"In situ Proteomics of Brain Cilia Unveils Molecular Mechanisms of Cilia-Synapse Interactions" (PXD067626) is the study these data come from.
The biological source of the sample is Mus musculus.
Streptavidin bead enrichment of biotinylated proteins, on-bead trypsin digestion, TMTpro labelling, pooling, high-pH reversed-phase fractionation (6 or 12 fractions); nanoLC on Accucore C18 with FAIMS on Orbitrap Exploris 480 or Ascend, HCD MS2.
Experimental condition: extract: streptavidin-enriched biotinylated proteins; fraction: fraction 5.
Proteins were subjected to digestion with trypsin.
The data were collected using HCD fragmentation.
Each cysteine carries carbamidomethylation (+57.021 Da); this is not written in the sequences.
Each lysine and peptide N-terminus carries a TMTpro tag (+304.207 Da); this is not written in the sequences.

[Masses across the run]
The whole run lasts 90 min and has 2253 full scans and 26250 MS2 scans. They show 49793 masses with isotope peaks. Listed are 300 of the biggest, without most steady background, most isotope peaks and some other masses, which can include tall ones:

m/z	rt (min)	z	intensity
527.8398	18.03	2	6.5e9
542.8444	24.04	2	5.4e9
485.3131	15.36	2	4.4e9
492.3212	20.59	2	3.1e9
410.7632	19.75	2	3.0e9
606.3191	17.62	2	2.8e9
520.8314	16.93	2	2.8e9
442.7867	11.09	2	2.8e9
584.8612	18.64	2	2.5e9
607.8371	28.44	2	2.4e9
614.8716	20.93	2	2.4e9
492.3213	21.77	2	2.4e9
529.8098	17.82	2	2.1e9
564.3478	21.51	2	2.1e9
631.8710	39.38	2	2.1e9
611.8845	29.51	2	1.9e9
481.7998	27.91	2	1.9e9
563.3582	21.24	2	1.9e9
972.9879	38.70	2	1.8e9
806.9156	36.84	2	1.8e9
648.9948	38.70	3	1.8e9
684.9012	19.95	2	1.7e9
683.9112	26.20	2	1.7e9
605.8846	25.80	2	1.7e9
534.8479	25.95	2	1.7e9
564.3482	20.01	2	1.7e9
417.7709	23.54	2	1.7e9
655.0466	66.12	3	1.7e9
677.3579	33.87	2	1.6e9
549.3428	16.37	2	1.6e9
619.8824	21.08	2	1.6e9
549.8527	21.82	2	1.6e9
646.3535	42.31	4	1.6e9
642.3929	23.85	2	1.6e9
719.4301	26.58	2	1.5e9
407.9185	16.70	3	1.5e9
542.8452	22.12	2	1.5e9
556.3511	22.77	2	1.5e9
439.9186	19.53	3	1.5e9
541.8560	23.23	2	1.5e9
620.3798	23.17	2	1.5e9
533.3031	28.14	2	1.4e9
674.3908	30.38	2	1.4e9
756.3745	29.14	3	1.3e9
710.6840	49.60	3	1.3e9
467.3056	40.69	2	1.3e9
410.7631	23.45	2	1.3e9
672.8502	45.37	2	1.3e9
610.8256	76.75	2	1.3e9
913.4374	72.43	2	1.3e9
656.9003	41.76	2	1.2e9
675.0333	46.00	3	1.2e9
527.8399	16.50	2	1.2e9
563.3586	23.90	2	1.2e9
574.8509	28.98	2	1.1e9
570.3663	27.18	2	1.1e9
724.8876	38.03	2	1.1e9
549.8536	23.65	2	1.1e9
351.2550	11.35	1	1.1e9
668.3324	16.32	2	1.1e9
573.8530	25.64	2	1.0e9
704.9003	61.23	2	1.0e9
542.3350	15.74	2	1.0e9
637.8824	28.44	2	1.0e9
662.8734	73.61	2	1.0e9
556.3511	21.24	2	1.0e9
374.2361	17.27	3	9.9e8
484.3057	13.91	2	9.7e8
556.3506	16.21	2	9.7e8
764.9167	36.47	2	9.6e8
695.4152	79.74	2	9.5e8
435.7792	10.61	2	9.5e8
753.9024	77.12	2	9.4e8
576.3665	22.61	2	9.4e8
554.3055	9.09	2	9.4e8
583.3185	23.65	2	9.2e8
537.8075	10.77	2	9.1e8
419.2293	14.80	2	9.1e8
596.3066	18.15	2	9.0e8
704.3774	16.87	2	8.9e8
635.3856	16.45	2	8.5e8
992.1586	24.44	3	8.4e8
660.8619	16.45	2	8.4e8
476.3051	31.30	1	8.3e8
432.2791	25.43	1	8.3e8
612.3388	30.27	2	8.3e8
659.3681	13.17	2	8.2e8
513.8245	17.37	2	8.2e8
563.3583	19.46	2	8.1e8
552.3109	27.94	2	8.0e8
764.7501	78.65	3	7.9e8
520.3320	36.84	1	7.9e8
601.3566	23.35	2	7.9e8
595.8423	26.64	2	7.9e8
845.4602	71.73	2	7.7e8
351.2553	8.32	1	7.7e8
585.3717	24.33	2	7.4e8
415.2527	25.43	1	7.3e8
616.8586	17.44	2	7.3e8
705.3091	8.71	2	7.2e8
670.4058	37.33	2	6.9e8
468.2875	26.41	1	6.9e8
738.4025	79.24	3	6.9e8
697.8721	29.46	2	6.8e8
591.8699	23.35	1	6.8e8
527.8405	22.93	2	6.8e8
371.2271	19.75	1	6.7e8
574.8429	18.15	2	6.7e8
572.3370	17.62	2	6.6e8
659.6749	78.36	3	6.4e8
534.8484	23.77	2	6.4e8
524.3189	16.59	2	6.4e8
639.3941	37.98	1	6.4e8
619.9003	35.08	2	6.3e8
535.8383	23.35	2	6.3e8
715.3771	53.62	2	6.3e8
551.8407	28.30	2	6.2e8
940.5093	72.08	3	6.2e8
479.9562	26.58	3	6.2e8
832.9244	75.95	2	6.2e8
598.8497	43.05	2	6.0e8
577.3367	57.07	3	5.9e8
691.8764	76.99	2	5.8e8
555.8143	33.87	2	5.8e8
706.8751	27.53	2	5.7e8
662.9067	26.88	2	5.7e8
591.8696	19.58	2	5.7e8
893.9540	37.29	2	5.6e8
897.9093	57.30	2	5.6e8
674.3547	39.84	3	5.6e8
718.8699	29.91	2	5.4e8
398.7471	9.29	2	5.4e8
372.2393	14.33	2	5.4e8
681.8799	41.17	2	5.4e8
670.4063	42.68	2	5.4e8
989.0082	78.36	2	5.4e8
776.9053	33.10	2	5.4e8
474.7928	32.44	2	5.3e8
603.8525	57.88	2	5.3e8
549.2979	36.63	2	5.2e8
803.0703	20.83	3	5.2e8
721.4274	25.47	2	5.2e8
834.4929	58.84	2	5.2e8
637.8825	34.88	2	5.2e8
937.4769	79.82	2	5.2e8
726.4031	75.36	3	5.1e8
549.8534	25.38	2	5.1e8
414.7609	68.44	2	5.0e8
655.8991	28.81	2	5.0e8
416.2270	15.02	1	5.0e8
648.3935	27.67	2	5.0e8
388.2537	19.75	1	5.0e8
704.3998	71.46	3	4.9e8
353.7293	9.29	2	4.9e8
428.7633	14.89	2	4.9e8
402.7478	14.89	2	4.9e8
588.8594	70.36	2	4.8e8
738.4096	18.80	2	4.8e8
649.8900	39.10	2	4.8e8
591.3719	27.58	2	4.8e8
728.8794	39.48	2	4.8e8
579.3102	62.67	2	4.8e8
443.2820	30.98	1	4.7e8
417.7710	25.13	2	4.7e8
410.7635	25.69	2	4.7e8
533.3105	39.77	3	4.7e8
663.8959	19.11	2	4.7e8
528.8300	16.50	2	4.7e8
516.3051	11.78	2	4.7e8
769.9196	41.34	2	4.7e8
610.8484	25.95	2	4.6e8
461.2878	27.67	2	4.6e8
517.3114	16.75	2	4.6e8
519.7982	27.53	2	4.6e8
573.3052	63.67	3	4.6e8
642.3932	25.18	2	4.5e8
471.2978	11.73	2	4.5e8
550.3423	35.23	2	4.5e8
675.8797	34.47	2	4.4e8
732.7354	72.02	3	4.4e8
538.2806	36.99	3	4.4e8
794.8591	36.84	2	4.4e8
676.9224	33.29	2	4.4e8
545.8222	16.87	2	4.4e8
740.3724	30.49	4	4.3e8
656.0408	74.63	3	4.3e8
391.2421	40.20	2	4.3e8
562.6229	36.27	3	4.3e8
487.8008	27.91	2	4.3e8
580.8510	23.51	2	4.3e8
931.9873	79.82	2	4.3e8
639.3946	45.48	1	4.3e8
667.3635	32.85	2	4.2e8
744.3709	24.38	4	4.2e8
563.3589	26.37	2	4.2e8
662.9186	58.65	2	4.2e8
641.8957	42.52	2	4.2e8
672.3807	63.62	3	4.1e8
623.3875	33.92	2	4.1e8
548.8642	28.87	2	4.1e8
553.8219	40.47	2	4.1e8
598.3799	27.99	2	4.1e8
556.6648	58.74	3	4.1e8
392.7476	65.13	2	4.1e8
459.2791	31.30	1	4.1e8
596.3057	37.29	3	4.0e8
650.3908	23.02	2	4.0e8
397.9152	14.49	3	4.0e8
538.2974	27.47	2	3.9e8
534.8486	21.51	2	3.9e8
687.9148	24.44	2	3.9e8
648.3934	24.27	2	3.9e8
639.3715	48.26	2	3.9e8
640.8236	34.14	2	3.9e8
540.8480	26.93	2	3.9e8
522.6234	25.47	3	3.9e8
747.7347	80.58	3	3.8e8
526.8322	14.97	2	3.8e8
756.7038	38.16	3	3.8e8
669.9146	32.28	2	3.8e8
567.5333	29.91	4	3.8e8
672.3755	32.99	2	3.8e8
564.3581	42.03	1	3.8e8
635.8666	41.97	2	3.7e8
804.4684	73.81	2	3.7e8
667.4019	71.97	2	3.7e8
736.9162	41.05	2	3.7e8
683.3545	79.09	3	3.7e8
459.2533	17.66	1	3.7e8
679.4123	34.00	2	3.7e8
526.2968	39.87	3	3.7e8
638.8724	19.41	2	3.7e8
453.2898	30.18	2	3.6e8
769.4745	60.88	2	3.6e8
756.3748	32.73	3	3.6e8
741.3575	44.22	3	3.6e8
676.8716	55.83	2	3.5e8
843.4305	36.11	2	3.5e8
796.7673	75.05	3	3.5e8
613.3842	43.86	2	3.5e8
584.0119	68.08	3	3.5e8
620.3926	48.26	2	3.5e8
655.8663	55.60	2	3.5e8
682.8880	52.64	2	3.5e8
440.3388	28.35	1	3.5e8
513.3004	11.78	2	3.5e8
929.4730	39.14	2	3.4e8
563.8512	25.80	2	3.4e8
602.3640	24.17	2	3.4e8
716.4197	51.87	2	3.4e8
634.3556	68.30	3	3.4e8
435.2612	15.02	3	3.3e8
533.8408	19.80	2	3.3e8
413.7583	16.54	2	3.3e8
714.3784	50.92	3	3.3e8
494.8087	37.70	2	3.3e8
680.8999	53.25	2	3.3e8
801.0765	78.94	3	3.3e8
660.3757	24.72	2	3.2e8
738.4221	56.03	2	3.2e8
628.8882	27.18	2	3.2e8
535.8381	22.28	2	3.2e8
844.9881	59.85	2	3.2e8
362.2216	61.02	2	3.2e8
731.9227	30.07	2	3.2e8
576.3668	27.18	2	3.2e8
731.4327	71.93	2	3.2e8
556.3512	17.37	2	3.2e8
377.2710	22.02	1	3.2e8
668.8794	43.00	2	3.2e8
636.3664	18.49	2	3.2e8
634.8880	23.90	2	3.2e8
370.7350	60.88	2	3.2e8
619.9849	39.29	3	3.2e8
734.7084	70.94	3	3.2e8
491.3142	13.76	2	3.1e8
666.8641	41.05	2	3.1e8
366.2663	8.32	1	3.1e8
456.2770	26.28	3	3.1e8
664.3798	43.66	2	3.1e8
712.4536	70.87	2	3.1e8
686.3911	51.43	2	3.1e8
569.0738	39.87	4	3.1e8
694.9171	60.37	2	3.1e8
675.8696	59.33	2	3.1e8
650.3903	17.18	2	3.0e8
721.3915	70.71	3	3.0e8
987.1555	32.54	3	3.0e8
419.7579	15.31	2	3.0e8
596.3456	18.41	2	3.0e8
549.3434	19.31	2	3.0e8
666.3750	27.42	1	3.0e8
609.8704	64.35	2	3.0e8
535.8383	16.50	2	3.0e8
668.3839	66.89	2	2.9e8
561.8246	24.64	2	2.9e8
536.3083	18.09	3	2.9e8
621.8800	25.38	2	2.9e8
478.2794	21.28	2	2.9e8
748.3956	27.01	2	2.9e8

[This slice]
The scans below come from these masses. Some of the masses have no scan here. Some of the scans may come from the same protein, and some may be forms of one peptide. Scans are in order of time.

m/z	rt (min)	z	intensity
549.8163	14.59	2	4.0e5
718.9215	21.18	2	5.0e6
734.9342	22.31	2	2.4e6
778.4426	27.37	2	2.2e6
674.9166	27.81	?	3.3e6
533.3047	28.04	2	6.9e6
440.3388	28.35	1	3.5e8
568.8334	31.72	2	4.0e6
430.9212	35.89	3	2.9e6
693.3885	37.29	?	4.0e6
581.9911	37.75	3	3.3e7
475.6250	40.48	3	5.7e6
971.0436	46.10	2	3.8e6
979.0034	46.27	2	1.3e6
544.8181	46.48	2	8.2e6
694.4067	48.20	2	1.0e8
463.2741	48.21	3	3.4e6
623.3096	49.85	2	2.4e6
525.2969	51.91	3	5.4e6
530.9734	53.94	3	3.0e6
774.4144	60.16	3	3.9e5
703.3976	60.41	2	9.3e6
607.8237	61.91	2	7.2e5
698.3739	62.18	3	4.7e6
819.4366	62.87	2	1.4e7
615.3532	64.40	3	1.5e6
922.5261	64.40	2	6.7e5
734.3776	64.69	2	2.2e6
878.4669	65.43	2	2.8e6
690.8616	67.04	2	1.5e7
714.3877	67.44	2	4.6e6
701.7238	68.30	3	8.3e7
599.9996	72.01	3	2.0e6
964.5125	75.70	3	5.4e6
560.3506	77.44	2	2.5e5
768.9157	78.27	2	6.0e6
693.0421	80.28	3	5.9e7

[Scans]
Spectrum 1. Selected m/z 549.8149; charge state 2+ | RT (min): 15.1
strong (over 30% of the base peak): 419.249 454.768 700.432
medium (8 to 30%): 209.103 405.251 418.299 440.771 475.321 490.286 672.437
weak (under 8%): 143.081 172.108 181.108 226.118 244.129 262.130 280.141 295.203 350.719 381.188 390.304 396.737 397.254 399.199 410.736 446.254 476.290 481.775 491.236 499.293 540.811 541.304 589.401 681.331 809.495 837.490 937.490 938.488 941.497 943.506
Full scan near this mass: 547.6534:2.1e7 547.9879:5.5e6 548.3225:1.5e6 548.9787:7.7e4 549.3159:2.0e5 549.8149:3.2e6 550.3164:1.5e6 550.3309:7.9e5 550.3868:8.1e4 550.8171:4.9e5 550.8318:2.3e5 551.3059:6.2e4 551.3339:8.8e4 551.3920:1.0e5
What it could be:
* IGPQHAAT (99%)
Fragment assignments:
* 143.081 = internal AA
* 181.108 = internal HA-CO
* 209.103 = internal HA
* 226.118 = internal PQ
* 244.129 = y3-H2O
* 280.141 = internal HAA
* 381.188 = y4-H2O
* 390.304 = a1
* 399.199 = y4
* 410.736 = b5-NH3++
* 418.299 = b1
* 419.249 = b5++
* 446.254 = b6-NH3++
* 454.768 = b6++
* 475.321 = b2
* 481.775 = b7-NH3++
* 490.286 = b7++
* 540.811 = parent-H2O++
* 541.304 = parent-NH3++
* 672.437 = a4
* 681.331 = y7
* 700.432 = b4
* 809.495 = a5
* 837.490 = b5

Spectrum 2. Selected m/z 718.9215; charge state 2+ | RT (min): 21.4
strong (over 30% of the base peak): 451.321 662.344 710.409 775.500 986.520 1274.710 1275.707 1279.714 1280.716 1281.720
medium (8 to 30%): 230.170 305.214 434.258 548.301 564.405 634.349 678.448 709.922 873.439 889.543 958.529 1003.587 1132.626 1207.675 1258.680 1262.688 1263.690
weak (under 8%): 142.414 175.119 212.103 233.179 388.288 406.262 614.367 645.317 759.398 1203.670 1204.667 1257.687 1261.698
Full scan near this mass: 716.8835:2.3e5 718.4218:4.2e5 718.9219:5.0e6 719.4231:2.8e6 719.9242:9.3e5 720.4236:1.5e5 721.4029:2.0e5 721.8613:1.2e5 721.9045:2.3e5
What it could be:
* ENNPNIK (99%)
Fragment assignments:
* 212.103 = internal NP
* 305.214 = intact tag
* 406.262 = a1
* 434.258 = b1
* 451.321 = y1
* 548.301 = b2
* 564.405 = y2
* 634.349 = a3
* 645.317 = b3-NH3
* 662.344 = b3
* 678.448 = y3
* 709.922 = parent-H2O++
* 710.409 = parent-NH3++
* 759.398 = b4
* 775.500 = y4
* 873.439 = b5
* 889.543 = y5
* 958.529 = a6
* 986.520 = b6
* 1003.587 = y6

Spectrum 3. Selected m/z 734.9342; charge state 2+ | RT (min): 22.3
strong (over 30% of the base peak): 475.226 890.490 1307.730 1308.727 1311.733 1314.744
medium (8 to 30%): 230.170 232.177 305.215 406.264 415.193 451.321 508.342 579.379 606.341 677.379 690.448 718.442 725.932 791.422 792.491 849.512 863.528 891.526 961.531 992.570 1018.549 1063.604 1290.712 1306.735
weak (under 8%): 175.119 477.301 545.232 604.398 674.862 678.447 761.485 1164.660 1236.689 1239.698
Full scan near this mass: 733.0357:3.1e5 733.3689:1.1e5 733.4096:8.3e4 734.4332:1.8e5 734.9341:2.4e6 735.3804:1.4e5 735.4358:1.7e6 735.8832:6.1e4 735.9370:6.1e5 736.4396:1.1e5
What it could be:
* TAEAGGVAGK (99%)
Fragment assignments:
* 305.215 = intact tag
* 406.264 = b1
* 451.321 = y1
* 477.301 = b2
* 508.342 = y2
* 579.379 = y3
* 606.341 = b3
* 677.379 = b4
* 678.447 = y4
* 718.442 = y5-NH3
* 725.932 = parent-H2O++
* 791.422 = b6
* 792.491 = y6
* 863.528 = y7
* 890.490 = b7
* 961.531 = b8
* 992.570 = y8
* 1018.549 = b9
* 1063.604 = y9

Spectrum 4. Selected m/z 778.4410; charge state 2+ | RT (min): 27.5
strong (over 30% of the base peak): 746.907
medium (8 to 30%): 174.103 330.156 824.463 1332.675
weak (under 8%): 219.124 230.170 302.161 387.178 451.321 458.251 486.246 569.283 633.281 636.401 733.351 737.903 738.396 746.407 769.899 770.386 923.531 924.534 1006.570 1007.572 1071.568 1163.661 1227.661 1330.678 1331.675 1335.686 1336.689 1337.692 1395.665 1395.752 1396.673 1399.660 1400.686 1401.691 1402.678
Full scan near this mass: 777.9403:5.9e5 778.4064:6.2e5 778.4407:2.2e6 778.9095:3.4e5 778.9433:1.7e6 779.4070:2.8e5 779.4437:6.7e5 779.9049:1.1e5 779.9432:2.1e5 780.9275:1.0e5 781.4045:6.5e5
What it could be:
* EMQNAAGVK (40%)
Fragment assignments:
* 451.321 = y1

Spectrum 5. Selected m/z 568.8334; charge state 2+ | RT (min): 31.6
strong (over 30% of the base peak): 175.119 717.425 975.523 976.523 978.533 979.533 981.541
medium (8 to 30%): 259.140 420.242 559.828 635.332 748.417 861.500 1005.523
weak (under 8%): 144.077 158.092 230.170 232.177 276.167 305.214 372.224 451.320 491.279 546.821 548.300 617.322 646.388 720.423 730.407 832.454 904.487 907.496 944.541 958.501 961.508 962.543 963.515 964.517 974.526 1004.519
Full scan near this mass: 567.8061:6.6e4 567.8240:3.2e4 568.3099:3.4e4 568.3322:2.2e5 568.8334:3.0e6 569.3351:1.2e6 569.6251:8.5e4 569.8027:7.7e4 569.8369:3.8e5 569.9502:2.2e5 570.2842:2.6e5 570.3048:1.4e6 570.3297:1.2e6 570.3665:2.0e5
What it could be:
* N[+0.9840]AGSLLTR (99%)
Fragment assignments:
* 158.092 = y1-NH3
* 175.119 = y1
* 259.140 = y2-NH3
* 276.167 = y2
* 305.214 = intact tag
* 372.224 = y3-NH3
* 420.242 = b1
* 491.279 = b2
* 548.300 = b3
* 559.828 = parent-H2O++
* 617.322 = b4-H2O
* 635.332 = b4
* 646.388 = y6
* 717.425 = y7
* 720.423 = a5
* 730.407 = b5-H2O
* 748.417 = b5
* 861.500 = b6
* 944.541 = b7-H2O
* 962.543 = b7

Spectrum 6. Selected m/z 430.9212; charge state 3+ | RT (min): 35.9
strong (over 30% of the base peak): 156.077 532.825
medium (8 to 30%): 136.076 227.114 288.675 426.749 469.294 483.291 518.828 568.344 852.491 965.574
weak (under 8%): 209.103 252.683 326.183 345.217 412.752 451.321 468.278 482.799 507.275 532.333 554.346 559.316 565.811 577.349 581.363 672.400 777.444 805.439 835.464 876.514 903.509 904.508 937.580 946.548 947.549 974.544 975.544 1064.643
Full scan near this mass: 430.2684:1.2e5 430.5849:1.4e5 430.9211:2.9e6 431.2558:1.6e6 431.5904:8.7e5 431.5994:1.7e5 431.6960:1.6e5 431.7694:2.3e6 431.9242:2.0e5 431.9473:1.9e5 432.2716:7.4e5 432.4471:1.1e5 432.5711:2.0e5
What it could be:
* RDLYIVAH (99%)
Fragment assignments:
* 136.076 = immonium Y
* 156.077 = y1
* 209.103 = y2-H2O
* 227.114 = y2
* 288.675 = b2++
* 326.183 = y3
* 345.217 = b3++
* 426.749 = b4++
* 483.291 = b5++
* 532.825 = b6++
* 559.316 = b2-NH3
* 568.344 = b7++
* 672.400 = b3-NH3
* 835.464 = b4-NH3
* 852.491 = b4
* 937.580 = a5
* 965.574 = b5
* 1064.643 = b6

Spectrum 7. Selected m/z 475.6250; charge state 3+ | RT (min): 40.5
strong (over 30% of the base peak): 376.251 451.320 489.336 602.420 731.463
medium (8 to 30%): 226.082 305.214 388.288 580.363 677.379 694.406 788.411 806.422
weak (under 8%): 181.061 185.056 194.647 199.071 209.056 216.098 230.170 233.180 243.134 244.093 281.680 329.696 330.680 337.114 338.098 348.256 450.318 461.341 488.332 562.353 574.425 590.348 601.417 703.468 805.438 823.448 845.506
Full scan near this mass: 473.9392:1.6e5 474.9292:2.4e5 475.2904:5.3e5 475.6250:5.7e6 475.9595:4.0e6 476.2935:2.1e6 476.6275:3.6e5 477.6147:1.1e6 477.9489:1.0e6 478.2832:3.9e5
What it could be:
* ALLENEK (99%)
Fragment assignments:
* 216.098 = internal EN-CO
* 226.082 = internal EN-H2O
* 243.134 = internal LE
* 244.093 = internal EN
* 281.680 = y2-H2O++
* 305.214 = intact tag
* 348.256 = a1
* 376.251 = b1
* 451.320 = y1
* 461.341 = a2
* 489.336 = b2
* 562.353 = y2-H2O
* 574.425 = a3
* 580.363 = y2
* 602.420 = b3
* 677.379 = y3-NH3
* 694.406 = y3
* 703.468 = a4
* 731.463 = b4
* 805.438 = y4-H2O
* 806.422 = y4-NH3
* 823.448 = y4
* 845.506 = b5

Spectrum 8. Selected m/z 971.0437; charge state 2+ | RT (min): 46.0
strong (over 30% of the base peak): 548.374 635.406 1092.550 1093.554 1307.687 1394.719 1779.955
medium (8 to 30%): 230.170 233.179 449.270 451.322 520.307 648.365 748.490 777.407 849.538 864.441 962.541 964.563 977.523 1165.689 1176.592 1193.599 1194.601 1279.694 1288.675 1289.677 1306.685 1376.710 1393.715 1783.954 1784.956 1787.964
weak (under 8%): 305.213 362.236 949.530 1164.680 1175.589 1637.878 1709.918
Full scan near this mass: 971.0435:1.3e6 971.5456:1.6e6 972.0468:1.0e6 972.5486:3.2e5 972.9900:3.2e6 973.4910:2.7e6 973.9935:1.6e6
What it could be:
* GSAQESLDTISPK (99%)
Fragment assignments:
* 305.213 = intact tag
* 362.236 = b1
* 449.270 = b2
* 451.322 = y1
* 520.307 = b3
* 548.374 = y2
* 635.406 = y3
* 648.365 = b4
* 748.490 = y4
* 777.407 = b5
* 849.538 = y5
* 864.441 = b6
* 949.530 = a7
* 964.563 = y6
* 977.523 = b7
* 1092.550 = b8
* 1093.554 = b8 isotope
* 1164.680 = y8
* 1165.689 = y8 isotope
* 1175.589 = b9-H2O
* 1193.599 = b9
* 1288.675 = b10-H2O
* 1306.685 = b10
* 1393.715 = b11

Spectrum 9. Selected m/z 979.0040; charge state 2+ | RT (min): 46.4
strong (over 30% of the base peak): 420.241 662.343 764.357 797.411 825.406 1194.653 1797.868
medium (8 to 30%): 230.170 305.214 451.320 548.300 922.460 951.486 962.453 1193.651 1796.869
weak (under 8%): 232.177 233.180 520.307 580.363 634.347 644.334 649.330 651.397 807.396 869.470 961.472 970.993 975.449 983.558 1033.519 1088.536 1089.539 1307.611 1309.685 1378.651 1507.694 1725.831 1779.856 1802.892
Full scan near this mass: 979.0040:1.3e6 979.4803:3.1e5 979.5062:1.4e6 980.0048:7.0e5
What it could be:
* PCSDPNLSMAEK (99%)
Fragment assignments:
* 305.214 = intact tag
* 451.320 = y1
* 580.363 = y2
* 649.330 = b3
* 651.397 = y3
* 764.357 = b4
* 869.470 = y5
* 975.449 = b6
* 1088.536 = b7
* 1193.651 = y8

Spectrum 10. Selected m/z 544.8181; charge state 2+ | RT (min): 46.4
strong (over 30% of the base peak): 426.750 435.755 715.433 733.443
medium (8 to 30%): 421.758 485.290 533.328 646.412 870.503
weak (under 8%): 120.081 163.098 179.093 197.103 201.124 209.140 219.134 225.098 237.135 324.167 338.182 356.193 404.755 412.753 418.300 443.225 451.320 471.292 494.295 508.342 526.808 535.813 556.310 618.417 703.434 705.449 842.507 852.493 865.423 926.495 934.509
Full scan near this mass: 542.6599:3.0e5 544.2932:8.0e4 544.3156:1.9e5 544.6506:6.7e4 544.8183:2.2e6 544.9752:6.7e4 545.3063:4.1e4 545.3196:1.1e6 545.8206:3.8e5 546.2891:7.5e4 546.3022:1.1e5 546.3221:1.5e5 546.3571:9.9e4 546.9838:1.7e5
What it could be:
* IDLSHVT (99%)
Fragment assignments:
* 197.103 = internal SH-CO
* 201.124 = y2-H2O
* 209.140 = internal HV-CO
* 219.134 = y2
* 225.098 = internal SH
* 237.135 = internal HV
* 324.167 = internal SHV
* 338.182 = y3-H2O
* 356.193 = y3
* 418.300 = b1
* 426.750 = b5-H2O++
* 435.755 = b5++
* 443.225 = y4
* 485.290 = b6++
* 533.328 = b2
* 535.813 = parent-H2O++
* 556.310 = y5
* 618.417 = a3
* 646.412 = b3
* 705.449 = a4
* 715.433 = b4-H2O
* 733.443 = b4
* 842.507 = a5
* 852.493 = b5-H2O
* 870.503 = b5

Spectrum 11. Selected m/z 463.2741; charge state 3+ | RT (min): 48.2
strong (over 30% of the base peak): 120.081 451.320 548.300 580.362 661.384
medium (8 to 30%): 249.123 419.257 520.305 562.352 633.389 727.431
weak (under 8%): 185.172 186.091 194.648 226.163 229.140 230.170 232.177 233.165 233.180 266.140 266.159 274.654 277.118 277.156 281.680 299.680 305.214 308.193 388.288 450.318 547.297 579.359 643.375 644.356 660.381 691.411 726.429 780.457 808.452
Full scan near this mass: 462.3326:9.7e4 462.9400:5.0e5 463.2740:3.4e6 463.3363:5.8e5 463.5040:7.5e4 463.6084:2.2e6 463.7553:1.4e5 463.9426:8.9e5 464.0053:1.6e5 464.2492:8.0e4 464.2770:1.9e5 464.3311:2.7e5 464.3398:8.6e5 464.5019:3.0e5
What it could be:
* AGDLFEK (95%)
Fragment assignments:
* 120.081 = immonium F
* 226.163 = y1++
* 249.123 = internal FE-CO
* 277.118 = internal FE
* 281.680 = y2-H2O++
* 305.214 = intact tag
* 451.320 = y1
* 520.305 = a3
* 548.300 = b3
* 562.352 = y2-H2O
* 580.362 = y2
* 633.389 = a4
* 643.375 = b4-H2O
* 661.384 = b4
* 727.431 = y3
* 780.457 = a5
* 808.452 = b5

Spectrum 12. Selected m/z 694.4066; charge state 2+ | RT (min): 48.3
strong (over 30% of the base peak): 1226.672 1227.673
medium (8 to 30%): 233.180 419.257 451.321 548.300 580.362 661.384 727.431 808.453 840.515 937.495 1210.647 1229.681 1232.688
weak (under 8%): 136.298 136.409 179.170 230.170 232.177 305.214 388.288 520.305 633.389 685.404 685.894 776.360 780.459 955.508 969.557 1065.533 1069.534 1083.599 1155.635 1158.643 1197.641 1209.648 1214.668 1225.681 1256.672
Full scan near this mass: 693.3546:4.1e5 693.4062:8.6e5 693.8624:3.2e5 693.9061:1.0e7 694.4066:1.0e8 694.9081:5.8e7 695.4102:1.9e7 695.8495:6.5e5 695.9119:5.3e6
The same neutral mass as scan 11, in a different charge state and at about the same time. Recurring here: that scan's b3, b4, b5, y1, y2 and y3.
What it could be:
* AGDLFEK (90%)
Fragment assignments:
* 305.214 = intact tag
* 451.321 = y1
* 520.305 = a3
* 548.300 = b3
* 580.362 = y2
* 633.389 = a4
* 661.384 = b4
* 685.404 = parent-H2O++
* 685.894 = parent-NH3++
* 727.431 = y3
* 780.459 = a5
* 808.453 = b5
* 840.515 = y4
* 937.495 = b6

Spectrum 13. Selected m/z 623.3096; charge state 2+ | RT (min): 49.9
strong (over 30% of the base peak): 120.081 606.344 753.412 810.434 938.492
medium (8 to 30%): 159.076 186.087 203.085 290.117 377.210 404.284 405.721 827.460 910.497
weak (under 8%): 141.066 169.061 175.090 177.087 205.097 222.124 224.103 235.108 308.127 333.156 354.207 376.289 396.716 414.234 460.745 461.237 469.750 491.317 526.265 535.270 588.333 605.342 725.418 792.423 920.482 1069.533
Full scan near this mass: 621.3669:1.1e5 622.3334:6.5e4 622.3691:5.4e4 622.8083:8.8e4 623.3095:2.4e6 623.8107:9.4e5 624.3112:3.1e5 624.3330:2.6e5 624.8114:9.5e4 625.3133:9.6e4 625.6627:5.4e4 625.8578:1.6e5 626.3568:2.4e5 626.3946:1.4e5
What it could be:
* VSDFGQMAS (99%)
Fragment assignments:
* 120.081 = immonium F
* 159.076 = y2-H2O
* 175.090 = internal MA-CO
* 177.087 = y2
* 186.087 = internal GQ
* 203.085 = internal MA
* 205.097 = internal FG
* 290.117 = y3-H2O
* 308.127 = y3
* 333.156 = internal FGQ
* 376.289 = a1
* 404.284 = b1
* 491.317 = b2
* 588.333 = b3-H2O
* 606.344 = b3
* 725.418 = a4
* 753.412 = b4
* 792.423 = b5-H2O
* 810.434 = b5
* 910.497 = a6
* 920.482 = b6-H2O
* 938.492 = b6
* 1069.533 = b7

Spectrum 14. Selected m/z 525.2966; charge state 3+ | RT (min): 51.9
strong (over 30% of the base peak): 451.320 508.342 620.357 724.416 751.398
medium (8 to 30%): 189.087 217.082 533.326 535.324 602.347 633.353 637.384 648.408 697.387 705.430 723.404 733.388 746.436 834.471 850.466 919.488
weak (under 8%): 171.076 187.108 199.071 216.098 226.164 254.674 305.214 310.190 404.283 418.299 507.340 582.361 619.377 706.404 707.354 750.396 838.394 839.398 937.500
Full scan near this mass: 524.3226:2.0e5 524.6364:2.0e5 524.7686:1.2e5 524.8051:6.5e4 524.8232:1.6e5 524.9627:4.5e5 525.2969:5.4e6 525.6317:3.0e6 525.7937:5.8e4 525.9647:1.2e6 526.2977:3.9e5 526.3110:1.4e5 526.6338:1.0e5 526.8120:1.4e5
What it could be:
* LDSMVSEGK (99%)
Fragment assignments:
* 187.108 = internal VS
* 189.087 = internal SE-CO
* 199.071 = internal SE-H2O
* 217.082 = internal SE
* 226.164 = y1++
* 254.674 = y2++
* 305.214 = intact tag
* 310.190 = y3-H2O++
* 418.299 = b1
* 451.320 = y1
* 508.342 = y2
* 533.326 = b2
* 602.347 = b3-H2O
* 619.377 = y3-H2O
* 620.357 = b3
* 637.384 = y3
* 706.404 = y4-H2O
* 723.404 = a4
* 724.416 = y4
* 733.388 = b4-H2O
* 751.398 = b4
* 850.466 = b5
* 919.488 = b6-H2O
* 937.500 = b6

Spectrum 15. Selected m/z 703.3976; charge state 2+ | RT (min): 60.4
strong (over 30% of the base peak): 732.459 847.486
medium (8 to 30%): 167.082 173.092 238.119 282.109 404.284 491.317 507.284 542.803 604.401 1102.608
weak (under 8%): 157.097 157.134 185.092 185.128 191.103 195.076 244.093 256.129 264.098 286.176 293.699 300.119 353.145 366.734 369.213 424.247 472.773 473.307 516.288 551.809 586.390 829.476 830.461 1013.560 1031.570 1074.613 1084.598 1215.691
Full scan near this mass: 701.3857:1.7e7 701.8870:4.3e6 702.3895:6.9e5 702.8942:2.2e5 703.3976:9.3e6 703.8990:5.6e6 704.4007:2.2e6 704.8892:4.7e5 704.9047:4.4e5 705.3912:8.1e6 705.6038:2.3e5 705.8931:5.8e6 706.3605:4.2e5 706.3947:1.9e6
What it could be:
* VSLQDPSALAT (99%)
Fragment assignments:
* 157.097 = internal PS-CO
* 157.134 = internal AL-CO
* 167.082 = internal PS-H2O
* 173.092 = y2-H2O
* 185.092 = internal PS
* 185.128 = internal AL
* 191.103 = y2
* 238.119 = internal PSA-H2O
* 244.093 = internal QD
* 256.129 = internal PSA
* 282.109 = internal DPS-H2O
* 286.176 = y3-H2O
* 300.119 = internal DPS
* 369.213 = internal PSAL
* 404.284 = b1
* 473.307 = b2-H2O
* 491.317 = b2
* 586.390 = b3-H2O
* 604.401 = b3
* 732.459 = b4
* 829.476 = b5-H2O
* 830.461 = b5-NH3
* 847.486 = b5
* 1013.560 = b7-H2O
* 1031.570 = b7
* 1074.613 = a8
* 1084.598 = b8-H2O
* 1102.608 = b8
* 1215.691 = b9

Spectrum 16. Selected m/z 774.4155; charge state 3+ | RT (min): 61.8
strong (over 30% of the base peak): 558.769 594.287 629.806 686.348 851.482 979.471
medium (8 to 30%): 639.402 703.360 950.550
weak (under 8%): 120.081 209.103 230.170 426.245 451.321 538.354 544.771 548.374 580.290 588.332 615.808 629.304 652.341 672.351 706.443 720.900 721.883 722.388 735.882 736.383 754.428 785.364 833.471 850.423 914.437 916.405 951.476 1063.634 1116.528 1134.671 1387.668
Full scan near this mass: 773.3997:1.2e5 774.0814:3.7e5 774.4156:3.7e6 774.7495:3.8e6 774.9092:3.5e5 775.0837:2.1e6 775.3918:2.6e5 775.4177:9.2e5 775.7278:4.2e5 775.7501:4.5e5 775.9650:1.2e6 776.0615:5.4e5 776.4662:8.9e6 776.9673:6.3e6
What it could be:
* PGEDFEHAALVPDTSK (99%)
Fragment assignments:
* 120.081 = immonium F
* 209.103 = internal HA
* 426.245 = y5++
* 451.321 = y1
* 538.354 = y2
* 558.769 = b7++
* 588.332 = b3
* 594.287 = b8++
* 629.806 = b9++
* 639.402 = y3
* 686.348 = b10++
* 703.360 = b4
* 735.882 = b11++
* 736.383 = b11++ isotope
* 754.428 = y4
* 833.471 = y5-H2O
* 850.423 = b5
* 851.482 = y5
* 950.550 = y6
* 951.476 = y15-H2O++
* 979.471 = b6
* 1063.634 = y7
* 1116.528 = b7
* 1134.671 = y8

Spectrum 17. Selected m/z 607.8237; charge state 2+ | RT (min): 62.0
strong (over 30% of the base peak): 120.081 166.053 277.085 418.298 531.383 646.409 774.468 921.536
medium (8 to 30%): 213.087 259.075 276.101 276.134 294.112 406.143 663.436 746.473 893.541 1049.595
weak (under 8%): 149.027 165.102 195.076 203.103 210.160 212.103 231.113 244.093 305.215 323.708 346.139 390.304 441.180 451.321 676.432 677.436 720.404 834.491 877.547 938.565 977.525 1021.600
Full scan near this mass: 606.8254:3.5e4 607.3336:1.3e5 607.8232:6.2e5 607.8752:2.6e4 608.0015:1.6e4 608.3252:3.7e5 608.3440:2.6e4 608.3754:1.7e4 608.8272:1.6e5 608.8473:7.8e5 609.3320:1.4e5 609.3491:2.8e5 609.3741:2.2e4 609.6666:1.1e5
What it could be:
* LIDQFQM[+15.9949] (99%)
Fragment assignments:
* 120.081 = immonium F
* 166.053 = y1
* 244.093 = internal DQ
* 276.101 = y2-H2O
* 276.134 = internal QF
* 277.085 = y2-NH3
* 294.112 = y2
* 305.215 = intact tag
* 390.304 = a1
* 418.298 = b1
* 441.180 = y3
* 531.383 = b2
* 646.409 = b3
* 746.473 = a4
* 774.468 = b4
* 893.541 = a5
* 921.536 = b5
* 1021.600 = a6
* 1049.595 = b6

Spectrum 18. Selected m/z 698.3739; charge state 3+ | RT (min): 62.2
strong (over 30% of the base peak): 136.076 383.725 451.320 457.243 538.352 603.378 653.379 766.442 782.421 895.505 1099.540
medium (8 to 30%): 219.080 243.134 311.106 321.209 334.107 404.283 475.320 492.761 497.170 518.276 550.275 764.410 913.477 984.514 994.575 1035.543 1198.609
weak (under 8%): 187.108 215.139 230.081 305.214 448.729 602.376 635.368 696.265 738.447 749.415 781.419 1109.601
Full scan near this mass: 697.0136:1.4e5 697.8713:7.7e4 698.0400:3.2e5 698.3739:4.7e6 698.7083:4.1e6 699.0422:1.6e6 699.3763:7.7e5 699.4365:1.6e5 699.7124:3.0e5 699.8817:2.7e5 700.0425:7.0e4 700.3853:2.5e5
What it could be:
* VAQYM[+15.9949]ADVLEDSK (99%)
Fragment assignments:
* 136.076 = immonium Y
* 215.139 = internal LE-CO
* 219.080 = internal M[+15.9949]A
* 243.134 = internal LE
* 305.214 = intact tag
* 311.106 = internal YM[+15.9949]
* 334.107 = internal M[+15.9949]AD
* 404.283 = b1
* 451.320 = y1
* 475.320 = b2
* 497.170 = internal YM[+15.9949]AD
* 538.352 = y2
* 603.378 = b3
* 635.368 = y3-H2O
* 653.379 = y3
* 738.447 = a4
* 749.415 = b4-NH3
* 764.410 = y4-H2O
* 766.442 = b4
* 782.421 = y4
* 895.505 = y5
* 913.477 = b5
* 984.514 = b6
* 994.575 = y6
* 1035.543 = b7-CH4SO
* 1099.540 = b7
* 1109.601 = y7
* 1198.609 = b8

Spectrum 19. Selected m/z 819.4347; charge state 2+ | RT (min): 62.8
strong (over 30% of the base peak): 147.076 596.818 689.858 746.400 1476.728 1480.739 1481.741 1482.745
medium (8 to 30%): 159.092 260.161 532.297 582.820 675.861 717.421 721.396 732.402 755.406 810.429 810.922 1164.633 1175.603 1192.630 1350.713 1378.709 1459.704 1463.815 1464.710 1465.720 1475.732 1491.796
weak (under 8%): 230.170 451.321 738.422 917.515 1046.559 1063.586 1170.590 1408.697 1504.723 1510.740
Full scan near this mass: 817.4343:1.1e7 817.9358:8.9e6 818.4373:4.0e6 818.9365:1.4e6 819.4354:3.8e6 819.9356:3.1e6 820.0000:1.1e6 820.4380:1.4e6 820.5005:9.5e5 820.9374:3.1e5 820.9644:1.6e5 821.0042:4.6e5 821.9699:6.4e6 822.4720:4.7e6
What it could be:
* YNRPVEEWLQ (99%)
Fragment assignments:
* 147.076 = y1
* 159.092 = immonium W
* 260.161 = y2
* 532.297 = b6++
* 596.818 = b7++
* 689.858 = b8++
* 721.396 = b3-NH3
* 738.422 = b3
* 746.400 = b9++
* 810.429 = parent-H2O++
* 810.922 = parent-NH3++
* 917.515 = b5-NH3
* 1046.559 = b6-NH3
* 1063.586 = b6
* 1164.633 = a7
* 1170.590 = y9
* 1175.603 = b7-NH3
* 1192.630 = b7
* 1350.713 = a8
* 1378.709 = b8
* 1491.796 = b9

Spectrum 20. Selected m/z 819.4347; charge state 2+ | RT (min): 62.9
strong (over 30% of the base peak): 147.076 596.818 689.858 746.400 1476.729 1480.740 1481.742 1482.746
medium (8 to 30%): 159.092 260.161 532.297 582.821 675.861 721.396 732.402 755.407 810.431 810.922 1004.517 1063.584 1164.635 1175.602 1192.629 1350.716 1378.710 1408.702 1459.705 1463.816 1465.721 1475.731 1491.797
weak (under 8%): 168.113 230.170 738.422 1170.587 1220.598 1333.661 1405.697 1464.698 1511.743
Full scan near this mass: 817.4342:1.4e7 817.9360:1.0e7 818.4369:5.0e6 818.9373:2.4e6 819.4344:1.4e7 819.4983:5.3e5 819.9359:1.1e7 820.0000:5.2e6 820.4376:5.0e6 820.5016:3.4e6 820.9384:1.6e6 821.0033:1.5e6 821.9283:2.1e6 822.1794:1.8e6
The same precursor as scan 19 and at about the same time. Recurring here: that scan's b7++, b8, b8++, b9, b9++, y1, y2 and y9.
What it could be:
* YNRPVEEWLQ (99%)
Fragment assignments:
* 147.076 = y1
* 159.092 = immonium W
* 260.161 = y2
* 532.297 = b6++
* 596.818 = b7++
* 689.858 = b8++
* 721.396 = b3-NH3
* 738.422 = b3
* 746.400 = b9++
* 810.431 = parent-H2O++
* 810.922 = parent-NH3++
* 1063.584 = b6
* 1164.635 = a7
* 1170.587 = y9
* 1175.602 = b7-NH3
* 1192.629 = b7
* 1350.716 = a8
* 1378.710 = b8
* 1491.797 = b9

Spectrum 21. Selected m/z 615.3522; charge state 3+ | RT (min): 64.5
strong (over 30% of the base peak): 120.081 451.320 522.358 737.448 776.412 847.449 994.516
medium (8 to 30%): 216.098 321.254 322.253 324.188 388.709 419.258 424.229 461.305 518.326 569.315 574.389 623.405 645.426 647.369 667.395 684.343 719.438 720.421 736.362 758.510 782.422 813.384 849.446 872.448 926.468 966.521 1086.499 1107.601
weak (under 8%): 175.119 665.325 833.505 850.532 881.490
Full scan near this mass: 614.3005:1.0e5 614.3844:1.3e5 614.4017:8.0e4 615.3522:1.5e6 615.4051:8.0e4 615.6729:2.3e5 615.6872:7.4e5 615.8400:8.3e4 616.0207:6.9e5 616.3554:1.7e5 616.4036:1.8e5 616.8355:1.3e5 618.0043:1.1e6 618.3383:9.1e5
What it could be:
* NVEEAFINTAK (99%)
Fragment assignments:
* 120.081 = immonium F
* 216.098 = internal NT
* 419.258 = b1
* 451.320 = y1
* 518.326 = b2
* 522.358 = y2
* 623.405 = y3
* 647.369 = b3
* 719.438 = y4-H2O
* 720.421 = y4-NH3
* 737.448 = y4
* 776.412 = b4
* 833.505 = y5-NH3
* 847.449 = b5
* 850.532 = y5
* 966.521 = a6
* 994.516 = b6
* 1107.601 = b7

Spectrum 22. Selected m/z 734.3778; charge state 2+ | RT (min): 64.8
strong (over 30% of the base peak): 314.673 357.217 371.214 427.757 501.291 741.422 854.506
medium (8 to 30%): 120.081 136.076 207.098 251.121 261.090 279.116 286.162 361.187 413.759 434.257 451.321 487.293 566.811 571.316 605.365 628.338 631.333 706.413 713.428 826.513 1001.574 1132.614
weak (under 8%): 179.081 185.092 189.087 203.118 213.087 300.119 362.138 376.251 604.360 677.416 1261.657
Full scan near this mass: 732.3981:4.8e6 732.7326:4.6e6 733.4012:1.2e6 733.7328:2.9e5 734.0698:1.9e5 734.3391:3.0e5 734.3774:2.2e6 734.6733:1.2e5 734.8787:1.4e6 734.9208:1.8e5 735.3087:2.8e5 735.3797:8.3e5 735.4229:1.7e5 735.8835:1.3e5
What it could be:
* EHGLIFMETS (99%)
Fragment assignments:
* 120.081 = immonium F
* 189.087 = y2-H2O
* 207.098 = y2
* 251.121 = internal FM-CO
* 261.090 = internal ME
* 279.116 = internal FM
* 362.138 = internal MET
* 427.757 = b5++
* 434.257 = b1
* 501.291 = b6++
* 566.811 = b7++
* 571.316 = b2
* 628.338 = b3
* 631.333 = b8++
* 713.428 = a4
* 741.422 = b4
* 826.513 = a5
* 854.506 = b5
* 1001.574 = b6
* 1132.614 = b7
* 1261.657 = b8

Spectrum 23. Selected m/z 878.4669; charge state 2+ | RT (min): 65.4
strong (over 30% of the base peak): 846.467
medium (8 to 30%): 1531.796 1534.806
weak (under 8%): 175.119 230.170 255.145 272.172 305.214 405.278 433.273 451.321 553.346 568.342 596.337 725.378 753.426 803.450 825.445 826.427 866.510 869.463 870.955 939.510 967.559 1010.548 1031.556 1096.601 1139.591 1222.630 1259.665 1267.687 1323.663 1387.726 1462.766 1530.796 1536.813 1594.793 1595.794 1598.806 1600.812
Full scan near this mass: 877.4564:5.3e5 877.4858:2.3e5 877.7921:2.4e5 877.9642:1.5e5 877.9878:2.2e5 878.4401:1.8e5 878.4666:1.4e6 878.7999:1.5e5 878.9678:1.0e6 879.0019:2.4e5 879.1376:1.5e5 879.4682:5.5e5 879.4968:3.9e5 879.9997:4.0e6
What it could be:
* QYETLAEM[+15.9949]VVPR (99%)
Fragment assignments:
* 175.119 = y1
* 255.145 = y2-NH3
* 272.172 = y2
* 305.214 = intact tag
* 405.278 = a1
* 433.273 = b1
* 553.346 = y5-CH4SO
* 568.342 = a2
* 596.337 = b2
* 725.378 = b3
* 753.426 = y7-CH4SO
* 826.427 = b4
* 846.467 = parent-CH4SO++
* 866.510 = y8-CH4SO
* 869.463 = parent-H2O++
* 939.510 = b5
* 967.559 = y9-CH4SO
* 1010.548 = b6
* 1031.556 = y9
* 1096.601 = y10-CH4SO
* 1139.591 = b7
* 1222.630 = b8-CH4SO
* 1259.665 = y11-CH4SO
* 1323.663 = y11

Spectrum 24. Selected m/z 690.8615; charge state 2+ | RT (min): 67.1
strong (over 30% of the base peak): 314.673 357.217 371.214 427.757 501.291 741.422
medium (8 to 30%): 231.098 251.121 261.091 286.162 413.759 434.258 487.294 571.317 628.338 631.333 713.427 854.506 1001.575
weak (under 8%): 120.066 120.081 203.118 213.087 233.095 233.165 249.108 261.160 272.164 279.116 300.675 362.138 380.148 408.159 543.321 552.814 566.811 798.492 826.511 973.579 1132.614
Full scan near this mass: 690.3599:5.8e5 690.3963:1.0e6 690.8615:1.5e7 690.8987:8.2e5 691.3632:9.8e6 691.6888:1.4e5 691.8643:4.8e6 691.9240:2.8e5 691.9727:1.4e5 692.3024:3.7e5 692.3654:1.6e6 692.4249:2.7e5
Relative to scan 22, this peptide measures about 87.03 Da lighter. The peaks in common include that scan's b4, b5, b5++, b6, b6++, b7, b7++ and b8++. Moved by the same mass: that scan's y2 to 120.066 (y1 here).
What it could be:
* EHGLIFMET (99%)
Fragment assignments:
* 120.066 = y1
* 120.081 = immonium F
* 231.098 = y2-H2O
* 233.095 = internal ME-CO
* 233.165 = internal IF-CO
* 249.108 = y2
* 251.121 = internal FM-CO
* 261.091 = internal ME
* 261.160 = internal IF
* 279.116 = internal FM
* 362.138 = y3-H2O
* 371.214 = b4++
* 380.148 = y3
* 408.159 = internal FME
* 427.757 = b5++
* 434.258 = b1
* 501.291 = b6++
* 543.321 = a2
* 566.811 = b7++
* 571.317 = b2
* 628.338 = b3
* 631.333 = b8++
* 713.427 = a4
* 741.422 = b4
* 826.511 = a5
* 854.506 = b5
* 973.579 = a6
* 1001.575 = b6
* 1132.614 = b7

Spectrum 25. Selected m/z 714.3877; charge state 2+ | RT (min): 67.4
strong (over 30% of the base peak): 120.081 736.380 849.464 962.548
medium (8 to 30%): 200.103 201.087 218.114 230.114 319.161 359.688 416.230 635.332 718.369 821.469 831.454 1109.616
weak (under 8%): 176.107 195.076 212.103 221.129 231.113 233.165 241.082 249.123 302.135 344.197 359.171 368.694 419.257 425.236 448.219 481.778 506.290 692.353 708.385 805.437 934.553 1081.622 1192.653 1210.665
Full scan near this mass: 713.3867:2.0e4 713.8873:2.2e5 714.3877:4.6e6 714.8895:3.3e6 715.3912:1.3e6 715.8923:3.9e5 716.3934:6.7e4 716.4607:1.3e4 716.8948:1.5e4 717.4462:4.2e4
What it could be:
* NSETLLFTQA (99%)
Fragment assignments:
* 120.081 = immonium F
* 200.103 = y2-H2O
* 201.087 = y2-NH3
* 212.103 = internal TQ-H2O
* 218.114 = y2
* 221.129 = internal FT-CO
* 230.114 = internal TQ
* 231.113 = internal FT-H2O
* 249.123 = internal FT
* 302.135 = y3-NH3
* 319.161 = y3
* 419.257 = b1
* 448.219 = y4-H2O
* 506.290 = b2
* 635.332 = b3
* 708.385 = a4
* 718.369 = b4-H2O
* 736.380 = b4
* 821.469 = a5
* 831.454 = b5-H2O
* 849.464 = b5
* 934.553 = a6
* 962.548 = b6
* 1081.622 = a7
* 1109.616 = b7
* 1192.653 = b8-H2O
* 1210.665 = b8

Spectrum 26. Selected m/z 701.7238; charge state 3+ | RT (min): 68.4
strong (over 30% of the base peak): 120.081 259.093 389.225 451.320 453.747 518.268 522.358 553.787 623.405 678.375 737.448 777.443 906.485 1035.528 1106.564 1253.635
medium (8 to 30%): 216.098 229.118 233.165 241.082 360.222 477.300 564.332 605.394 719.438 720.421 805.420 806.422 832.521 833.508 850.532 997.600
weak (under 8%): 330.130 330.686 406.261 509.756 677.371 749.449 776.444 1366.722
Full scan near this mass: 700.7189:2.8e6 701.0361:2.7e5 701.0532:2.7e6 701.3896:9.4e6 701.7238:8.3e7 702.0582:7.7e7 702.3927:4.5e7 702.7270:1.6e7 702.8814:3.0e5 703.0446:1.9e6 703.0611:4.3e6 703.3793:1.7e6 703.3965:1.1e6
Against scan 21, the neutral mass is about 259.11 Da heavier. Shared peaks include scan 21's y1, y2, y3, y4 and y5. Shifted by that mass: that scan's b1 to 678.375 (b4 here), b2 to 777.443 (b5 here), b3 to 906.485 (b6 here), b4 to 1035.528 (b7 here), b5 to 1106.564 (b8 here).
What it could be:
* TASNVEEAFINTAK (99%)
Fragment assignments:
* 120.081 = immonium F
* 216.098 = internal NT
* 229.118 = internal VE
* 241.082 = internal EE-H2O
* 259.093 = internal EE
* 330.130 = internal EEA
* 360.222 = y4-H2O++
* 406.261 = b1
* 451.320 = y1
* 477.300 = b2
* 522.358 = y2
* 564.332 = b3
* 605.394 = y3-H2O
* 623.405 = y3
* 678.375 = b4
* 719.438 = y4-H2O
* 720.421 = y4-NH3
* 737.448 = y4
* 749.449 = a5
* 777.443 = b5
* 805.420 = y12-NH3++
* 832.521 = y5-H2O
* 833.508 = y5-NH3
* 850.532 = y5
* 906.485 = b6
* 997.600 = y6
* 1035.528 = b7
* 1106.564 = b8
* 1253.635 = b9
* 1366.722 = b10

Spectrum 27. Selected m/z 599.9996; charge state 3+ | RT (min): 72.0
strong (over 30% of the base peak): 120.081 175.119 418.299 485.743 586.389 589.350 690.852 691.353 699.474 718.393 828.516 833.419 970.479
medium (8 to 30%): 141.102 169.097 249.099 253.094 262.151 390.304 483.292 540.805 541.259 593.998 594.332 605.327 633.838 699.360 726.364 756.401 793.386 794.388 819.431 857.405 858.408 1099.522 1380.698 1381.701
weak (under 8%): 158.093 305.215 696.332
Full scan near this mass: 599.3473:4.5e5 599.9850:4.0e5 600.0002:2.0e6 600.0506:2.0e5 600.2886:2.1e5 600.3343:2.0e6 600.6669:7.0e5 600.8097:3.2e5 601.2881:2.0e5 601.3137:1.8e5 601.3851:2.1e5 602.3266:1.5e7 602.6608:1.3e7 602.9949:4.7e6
What it could be:
* LPALEHDEGMLLR (99%)
Fragment assignments:
* 141.102 = internal PA-CO
* 158.093 = y1-NH3
* 169.097 = internal PA
* 175.119 = y1
* 253.094 = internal HD
* 305.215 = intact tag
* 390.304 = a1
* 418.299 = b1
* 483.292 = b6++
* 485.743 = y8++
* 540.805 = b7++
* 541.259 = y9-H2O++
* 586.389 = b3
* 589.350 = y5
* 593.998 = parent-H2O+++
* 594.332 = parent-H2O+++ isotope
* 605.327 = b8++
* 633.838 = b9++
* 690.852 = y12++
* 691.353 = y12++ isotope
* 699.360 = b10++
* 699.474 = b4
* 718.393 = y6
* 828.516 = b5
* 833.419 = y7
* 970.479 = y8
* 1099.522 = y9
* 1380.698 = y12
* 1381.701 = y12 isotope
Apparently also in the isolation window: YEEMFPAFTDSR [z=3] - y2 262.151, y6 696.332, b3 726.364, y7 793.386, b4 857.405

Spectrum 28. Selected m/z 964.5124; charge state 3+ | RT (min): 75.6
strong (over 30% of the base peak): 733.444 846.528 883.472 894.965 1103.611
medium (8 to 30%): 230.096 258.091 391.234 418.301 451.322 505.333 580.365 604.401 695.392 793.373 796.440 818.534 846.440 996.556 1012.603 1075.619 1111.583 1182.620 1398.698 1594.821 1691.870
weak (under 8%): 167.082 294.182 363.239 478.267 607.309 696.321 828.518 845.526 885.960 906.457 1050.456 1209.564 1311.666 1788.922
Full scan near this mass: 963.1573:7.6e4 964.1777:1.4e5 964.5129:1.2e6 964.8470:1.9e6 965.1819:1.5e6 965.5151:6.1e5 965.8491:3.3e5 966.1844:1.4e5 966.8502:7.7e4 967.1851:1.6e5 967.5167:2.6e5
What it could be:
* LSVEIPCPPPVSEADLSTDEK (99%)
Fragment assignments:
* 230.096 = internal PC-CO
* 258.091 = internal PC
* 294.182 = internal PPV
* 391.234 = internal PPPV
* 418.301 = b1
* 451.322 = y1
* 478.267 = internal PPPVS
* 505.333 = b2
* 580.365 = y2
* 604.401 = b3
* 607.309 = internal PPPVSE
* 695.392 = y3
* 733.444 = b4
* 796.440 = y4
* 818.534 = a5
* 828.518 = b5-H2O
* 846.440 = y13++
* 846.528 = b5
* 883.472 = y5
* 885.960 = y14-H2O++
* 894.965 = y14++
* 996.556 = y6
* 1075.619 = a7
* 1103.611 = b7
* 1111.583 = y7
* 1182.620 = y8
* 1311.666 = y9
* 1398.698 = y10
* 1594.821 = y12
* 1691.870 = y13
* 1788.922 = y14

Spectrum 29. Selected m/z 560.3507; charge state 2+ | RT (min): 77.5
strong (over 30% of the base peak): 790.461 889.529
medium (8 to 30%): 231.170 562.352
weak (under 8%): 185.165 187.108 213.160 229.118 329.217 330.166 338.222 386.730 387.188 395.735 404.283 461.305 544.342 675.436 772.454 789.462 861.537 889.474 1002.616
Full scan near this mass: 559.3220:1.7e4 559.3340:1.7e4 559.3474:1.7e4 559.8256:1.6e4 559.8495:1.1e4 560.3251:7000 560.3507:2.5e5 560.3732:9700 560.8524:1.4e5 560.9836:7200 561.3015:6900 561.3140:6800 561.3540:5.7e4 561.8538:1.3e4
What it could be:
* VGTLDVLV (99%)
Fragment assignments:
* 213.160 = y2-H2O
* 229.118 = internal LD
* 231.170 = y2
* 330.166 = internal TLD
* 387.188 = internal GTLD
* 404.283 = b1
* 461.305 = b2
* 544.342 = b3-H2O
* 562.352 = b3
* 675.436 = b4
* 772.454 = b5-H2O
* 790.461 = b5
* 861.537 = a6
* 889.529 = b6
* 1002.616 = b7

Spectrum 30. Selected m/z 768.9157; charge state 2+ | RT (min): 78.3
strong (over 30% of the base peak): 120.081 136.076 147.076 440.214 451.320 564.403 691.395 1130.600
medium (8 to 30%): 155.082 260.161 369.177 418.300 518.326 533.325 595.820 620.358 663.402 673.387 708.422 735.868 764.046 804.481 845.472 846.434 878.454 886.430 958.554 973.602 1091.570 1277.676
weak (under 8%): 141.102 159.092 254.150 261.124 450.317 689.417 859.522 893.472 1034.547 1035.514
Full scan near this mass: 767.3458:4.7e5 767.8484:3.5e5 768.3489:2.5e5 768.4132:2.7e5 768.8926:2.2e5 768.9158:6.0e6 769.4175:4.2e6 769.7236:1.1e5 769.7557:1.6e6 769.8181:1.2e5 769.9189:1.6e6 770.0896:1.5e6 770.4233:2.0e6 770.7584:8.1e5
What it could be:
* IDSAPGLGDFLQ (99%)
Fragment assignments:
* 120.081 = immonium F
* 147.076 = y1
* 155.082 = internal PG
* 260.161 = y2
* 418.300 = b1
* 440.214 = internal PGLGD
* 533.325 = b2
* 620.358 = b3
* 663.402 = a4
* 673.387 = b4-H2O
* 691.395 = b4
* 845.472 = b6
* 846.434 = y8
* 958.554 = b7
* 1130.600 = b9
* 1277.676 = b10

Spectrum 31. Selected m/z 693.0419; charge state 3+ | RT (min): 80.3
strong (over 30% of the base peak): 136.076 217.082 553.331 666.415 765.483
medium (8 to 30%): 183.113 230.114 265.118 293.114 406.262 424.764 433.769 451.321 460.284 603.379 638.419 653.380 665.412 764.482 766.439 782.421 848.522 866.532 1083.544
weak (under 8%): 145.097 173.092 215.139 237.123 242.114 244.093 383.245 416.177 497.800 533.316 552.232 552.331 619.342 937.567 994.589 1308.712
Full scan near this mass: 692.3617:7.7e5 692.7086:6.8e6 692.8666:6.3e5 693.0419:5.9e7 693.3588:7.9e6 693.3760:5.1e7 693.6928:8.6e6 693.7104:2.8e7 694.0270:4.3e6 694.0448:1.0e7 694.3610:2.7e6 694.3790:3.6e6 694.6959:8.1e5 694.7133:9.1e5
Against scan 18, this peptide measures about 16.00 Da lighter. The peaks in common include scan 18's b3, b4, y1, y3 and y4. Moved by the same mass: scan 18's b7 to 1083.544.
What it could be:
* VAQYMADVLEDSK (99%)
Fragment assignments:
* 136.076 = immonium Y
* 451.321 = y1
* 603.379 = b3
* 653.380 = y3
* 766.439 = b4
* 782.421 = y4
* 1083.544 = b7

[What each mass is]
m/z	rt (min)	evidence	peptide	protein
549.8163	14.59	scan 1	IGPQHAAT	Rab2a
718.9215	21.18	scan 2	ENNPNIK	Nrxn3
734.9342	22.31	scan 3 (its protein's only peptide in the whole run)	TAEAGGVAGK	Parp1 (rests on one peptide)
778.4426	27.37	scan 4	EMQNAAGVK (only a guess)	Nrxn3, if the peptide is right
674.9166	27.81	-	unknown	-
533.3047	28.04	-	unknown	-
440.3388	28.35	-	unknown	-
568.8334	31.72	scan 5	N[+0.9840]AGSLLTR	Atp6v1c1
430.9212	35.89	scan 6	RDLYIVAH	Dock3
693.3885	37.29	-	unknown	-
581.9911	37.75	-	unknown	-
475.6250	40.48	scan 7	ALLENEK	Msn
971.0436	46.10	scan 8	GSAQESLDTISPK	Map2
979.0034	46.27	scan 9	PCSDPNLSMAEK	Dock3
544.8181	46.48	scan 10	IDLSHVT	Map2
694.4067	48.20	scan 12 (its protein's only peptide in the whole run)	AGDLFEK	Ift172 (rests on one peptide)
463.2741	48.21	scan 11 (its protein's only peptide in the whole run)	AGDLFEK	Ift172 (rests on one peptide)
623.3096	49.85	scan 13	VSDFGQMAS	Map2
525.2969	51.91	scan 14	LDSMVSEGK	Dock3
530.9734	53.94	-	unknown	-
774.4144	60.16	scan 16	PGEDFEHAALVPDTSK	Map2
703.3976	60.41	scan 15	VSLQDPSALAT	Map2
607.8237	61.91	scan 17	LIDQFQM[+15.9949]	Dock3
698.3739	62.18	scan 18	VAQYM[+15.9949]ADVLEDSK	Atp6v1c1
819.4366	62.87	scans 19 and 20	YNRPVEEWLQ	Nrxn3
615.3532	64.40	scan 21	NVEEAFINTAK	Rab2a
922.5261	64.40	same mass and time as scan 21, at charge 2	NVEEAFINTAK	Rab2a
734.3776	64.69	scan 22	EHGLIFMETS	Rab2a (or a close relative)
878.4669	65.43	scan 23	QYETLAEM[+15.9949]VVPR	Atp6v1c1
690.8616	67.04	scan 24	EHGLIFMET	Rab2a (or a close relative)
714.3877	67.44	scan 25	NSETLLFTQA	Dock3
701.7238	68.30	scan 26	TASNVEEAFINTAK	Rab2a
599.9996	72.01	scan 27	LPALEHDEGMLLR	Dock3
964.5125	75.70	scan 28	LSVEIPCPPPVSEADLSTDEK	Map2
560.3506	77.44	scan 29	VGTLDVLV	Atp6v1c1
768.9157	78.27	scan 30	IDSAPGLGDFLQ	Nrxn3
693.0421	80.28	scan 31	VAQYMADVLEDSK	Atp6v1c1

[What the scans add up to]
- Scans 1, 21, 22, 24 and 26: 5 peptides of Ras-related protein Rab-2A (Rab2a, P53994). These scans cover residues 140-149, 152-165 and 187-194 of its 212 residues. 2 of the peptides could also come from a close relative.
- Scans 2, 19, 20 and 30: 3 peptides of Neurexin-3 (Nrxn3, Q6P9K9). These scans cover residues 1134-1145, 1224-1233 and 1279-1285 of its 1571 residues. Scan 4 may belong here too.
- Scans 5, 18, 23, 29 and 31: 4 peptides of V-type proton ATPase subunit C 1 (Atp6v1c1, Q9Z1G3). These scans cover residues 45-52, 72-84, 157-164 and 200-211 of its 382 residues.
- Scans 6, 9, 14, 17, 25 and 27: 6 peptides of Dedicator of cytokinesis protein 3 (Dock3, Q8CIQ7). These scans cover residues 285-292, 776-785, 1140-1148, 1612-1618, 1819-1830 and 1979-1991 of its 2027 residues.
- Scans 8, 10, 13, 15, 16 and 28: 6 peptides of Microtubule-associated protein 2 (Map2, P20357). These scans cover residues 188-203, 350-360, 598-610, 1056-1064, 1175-1195 and 1700-1706 of its 1828 residues.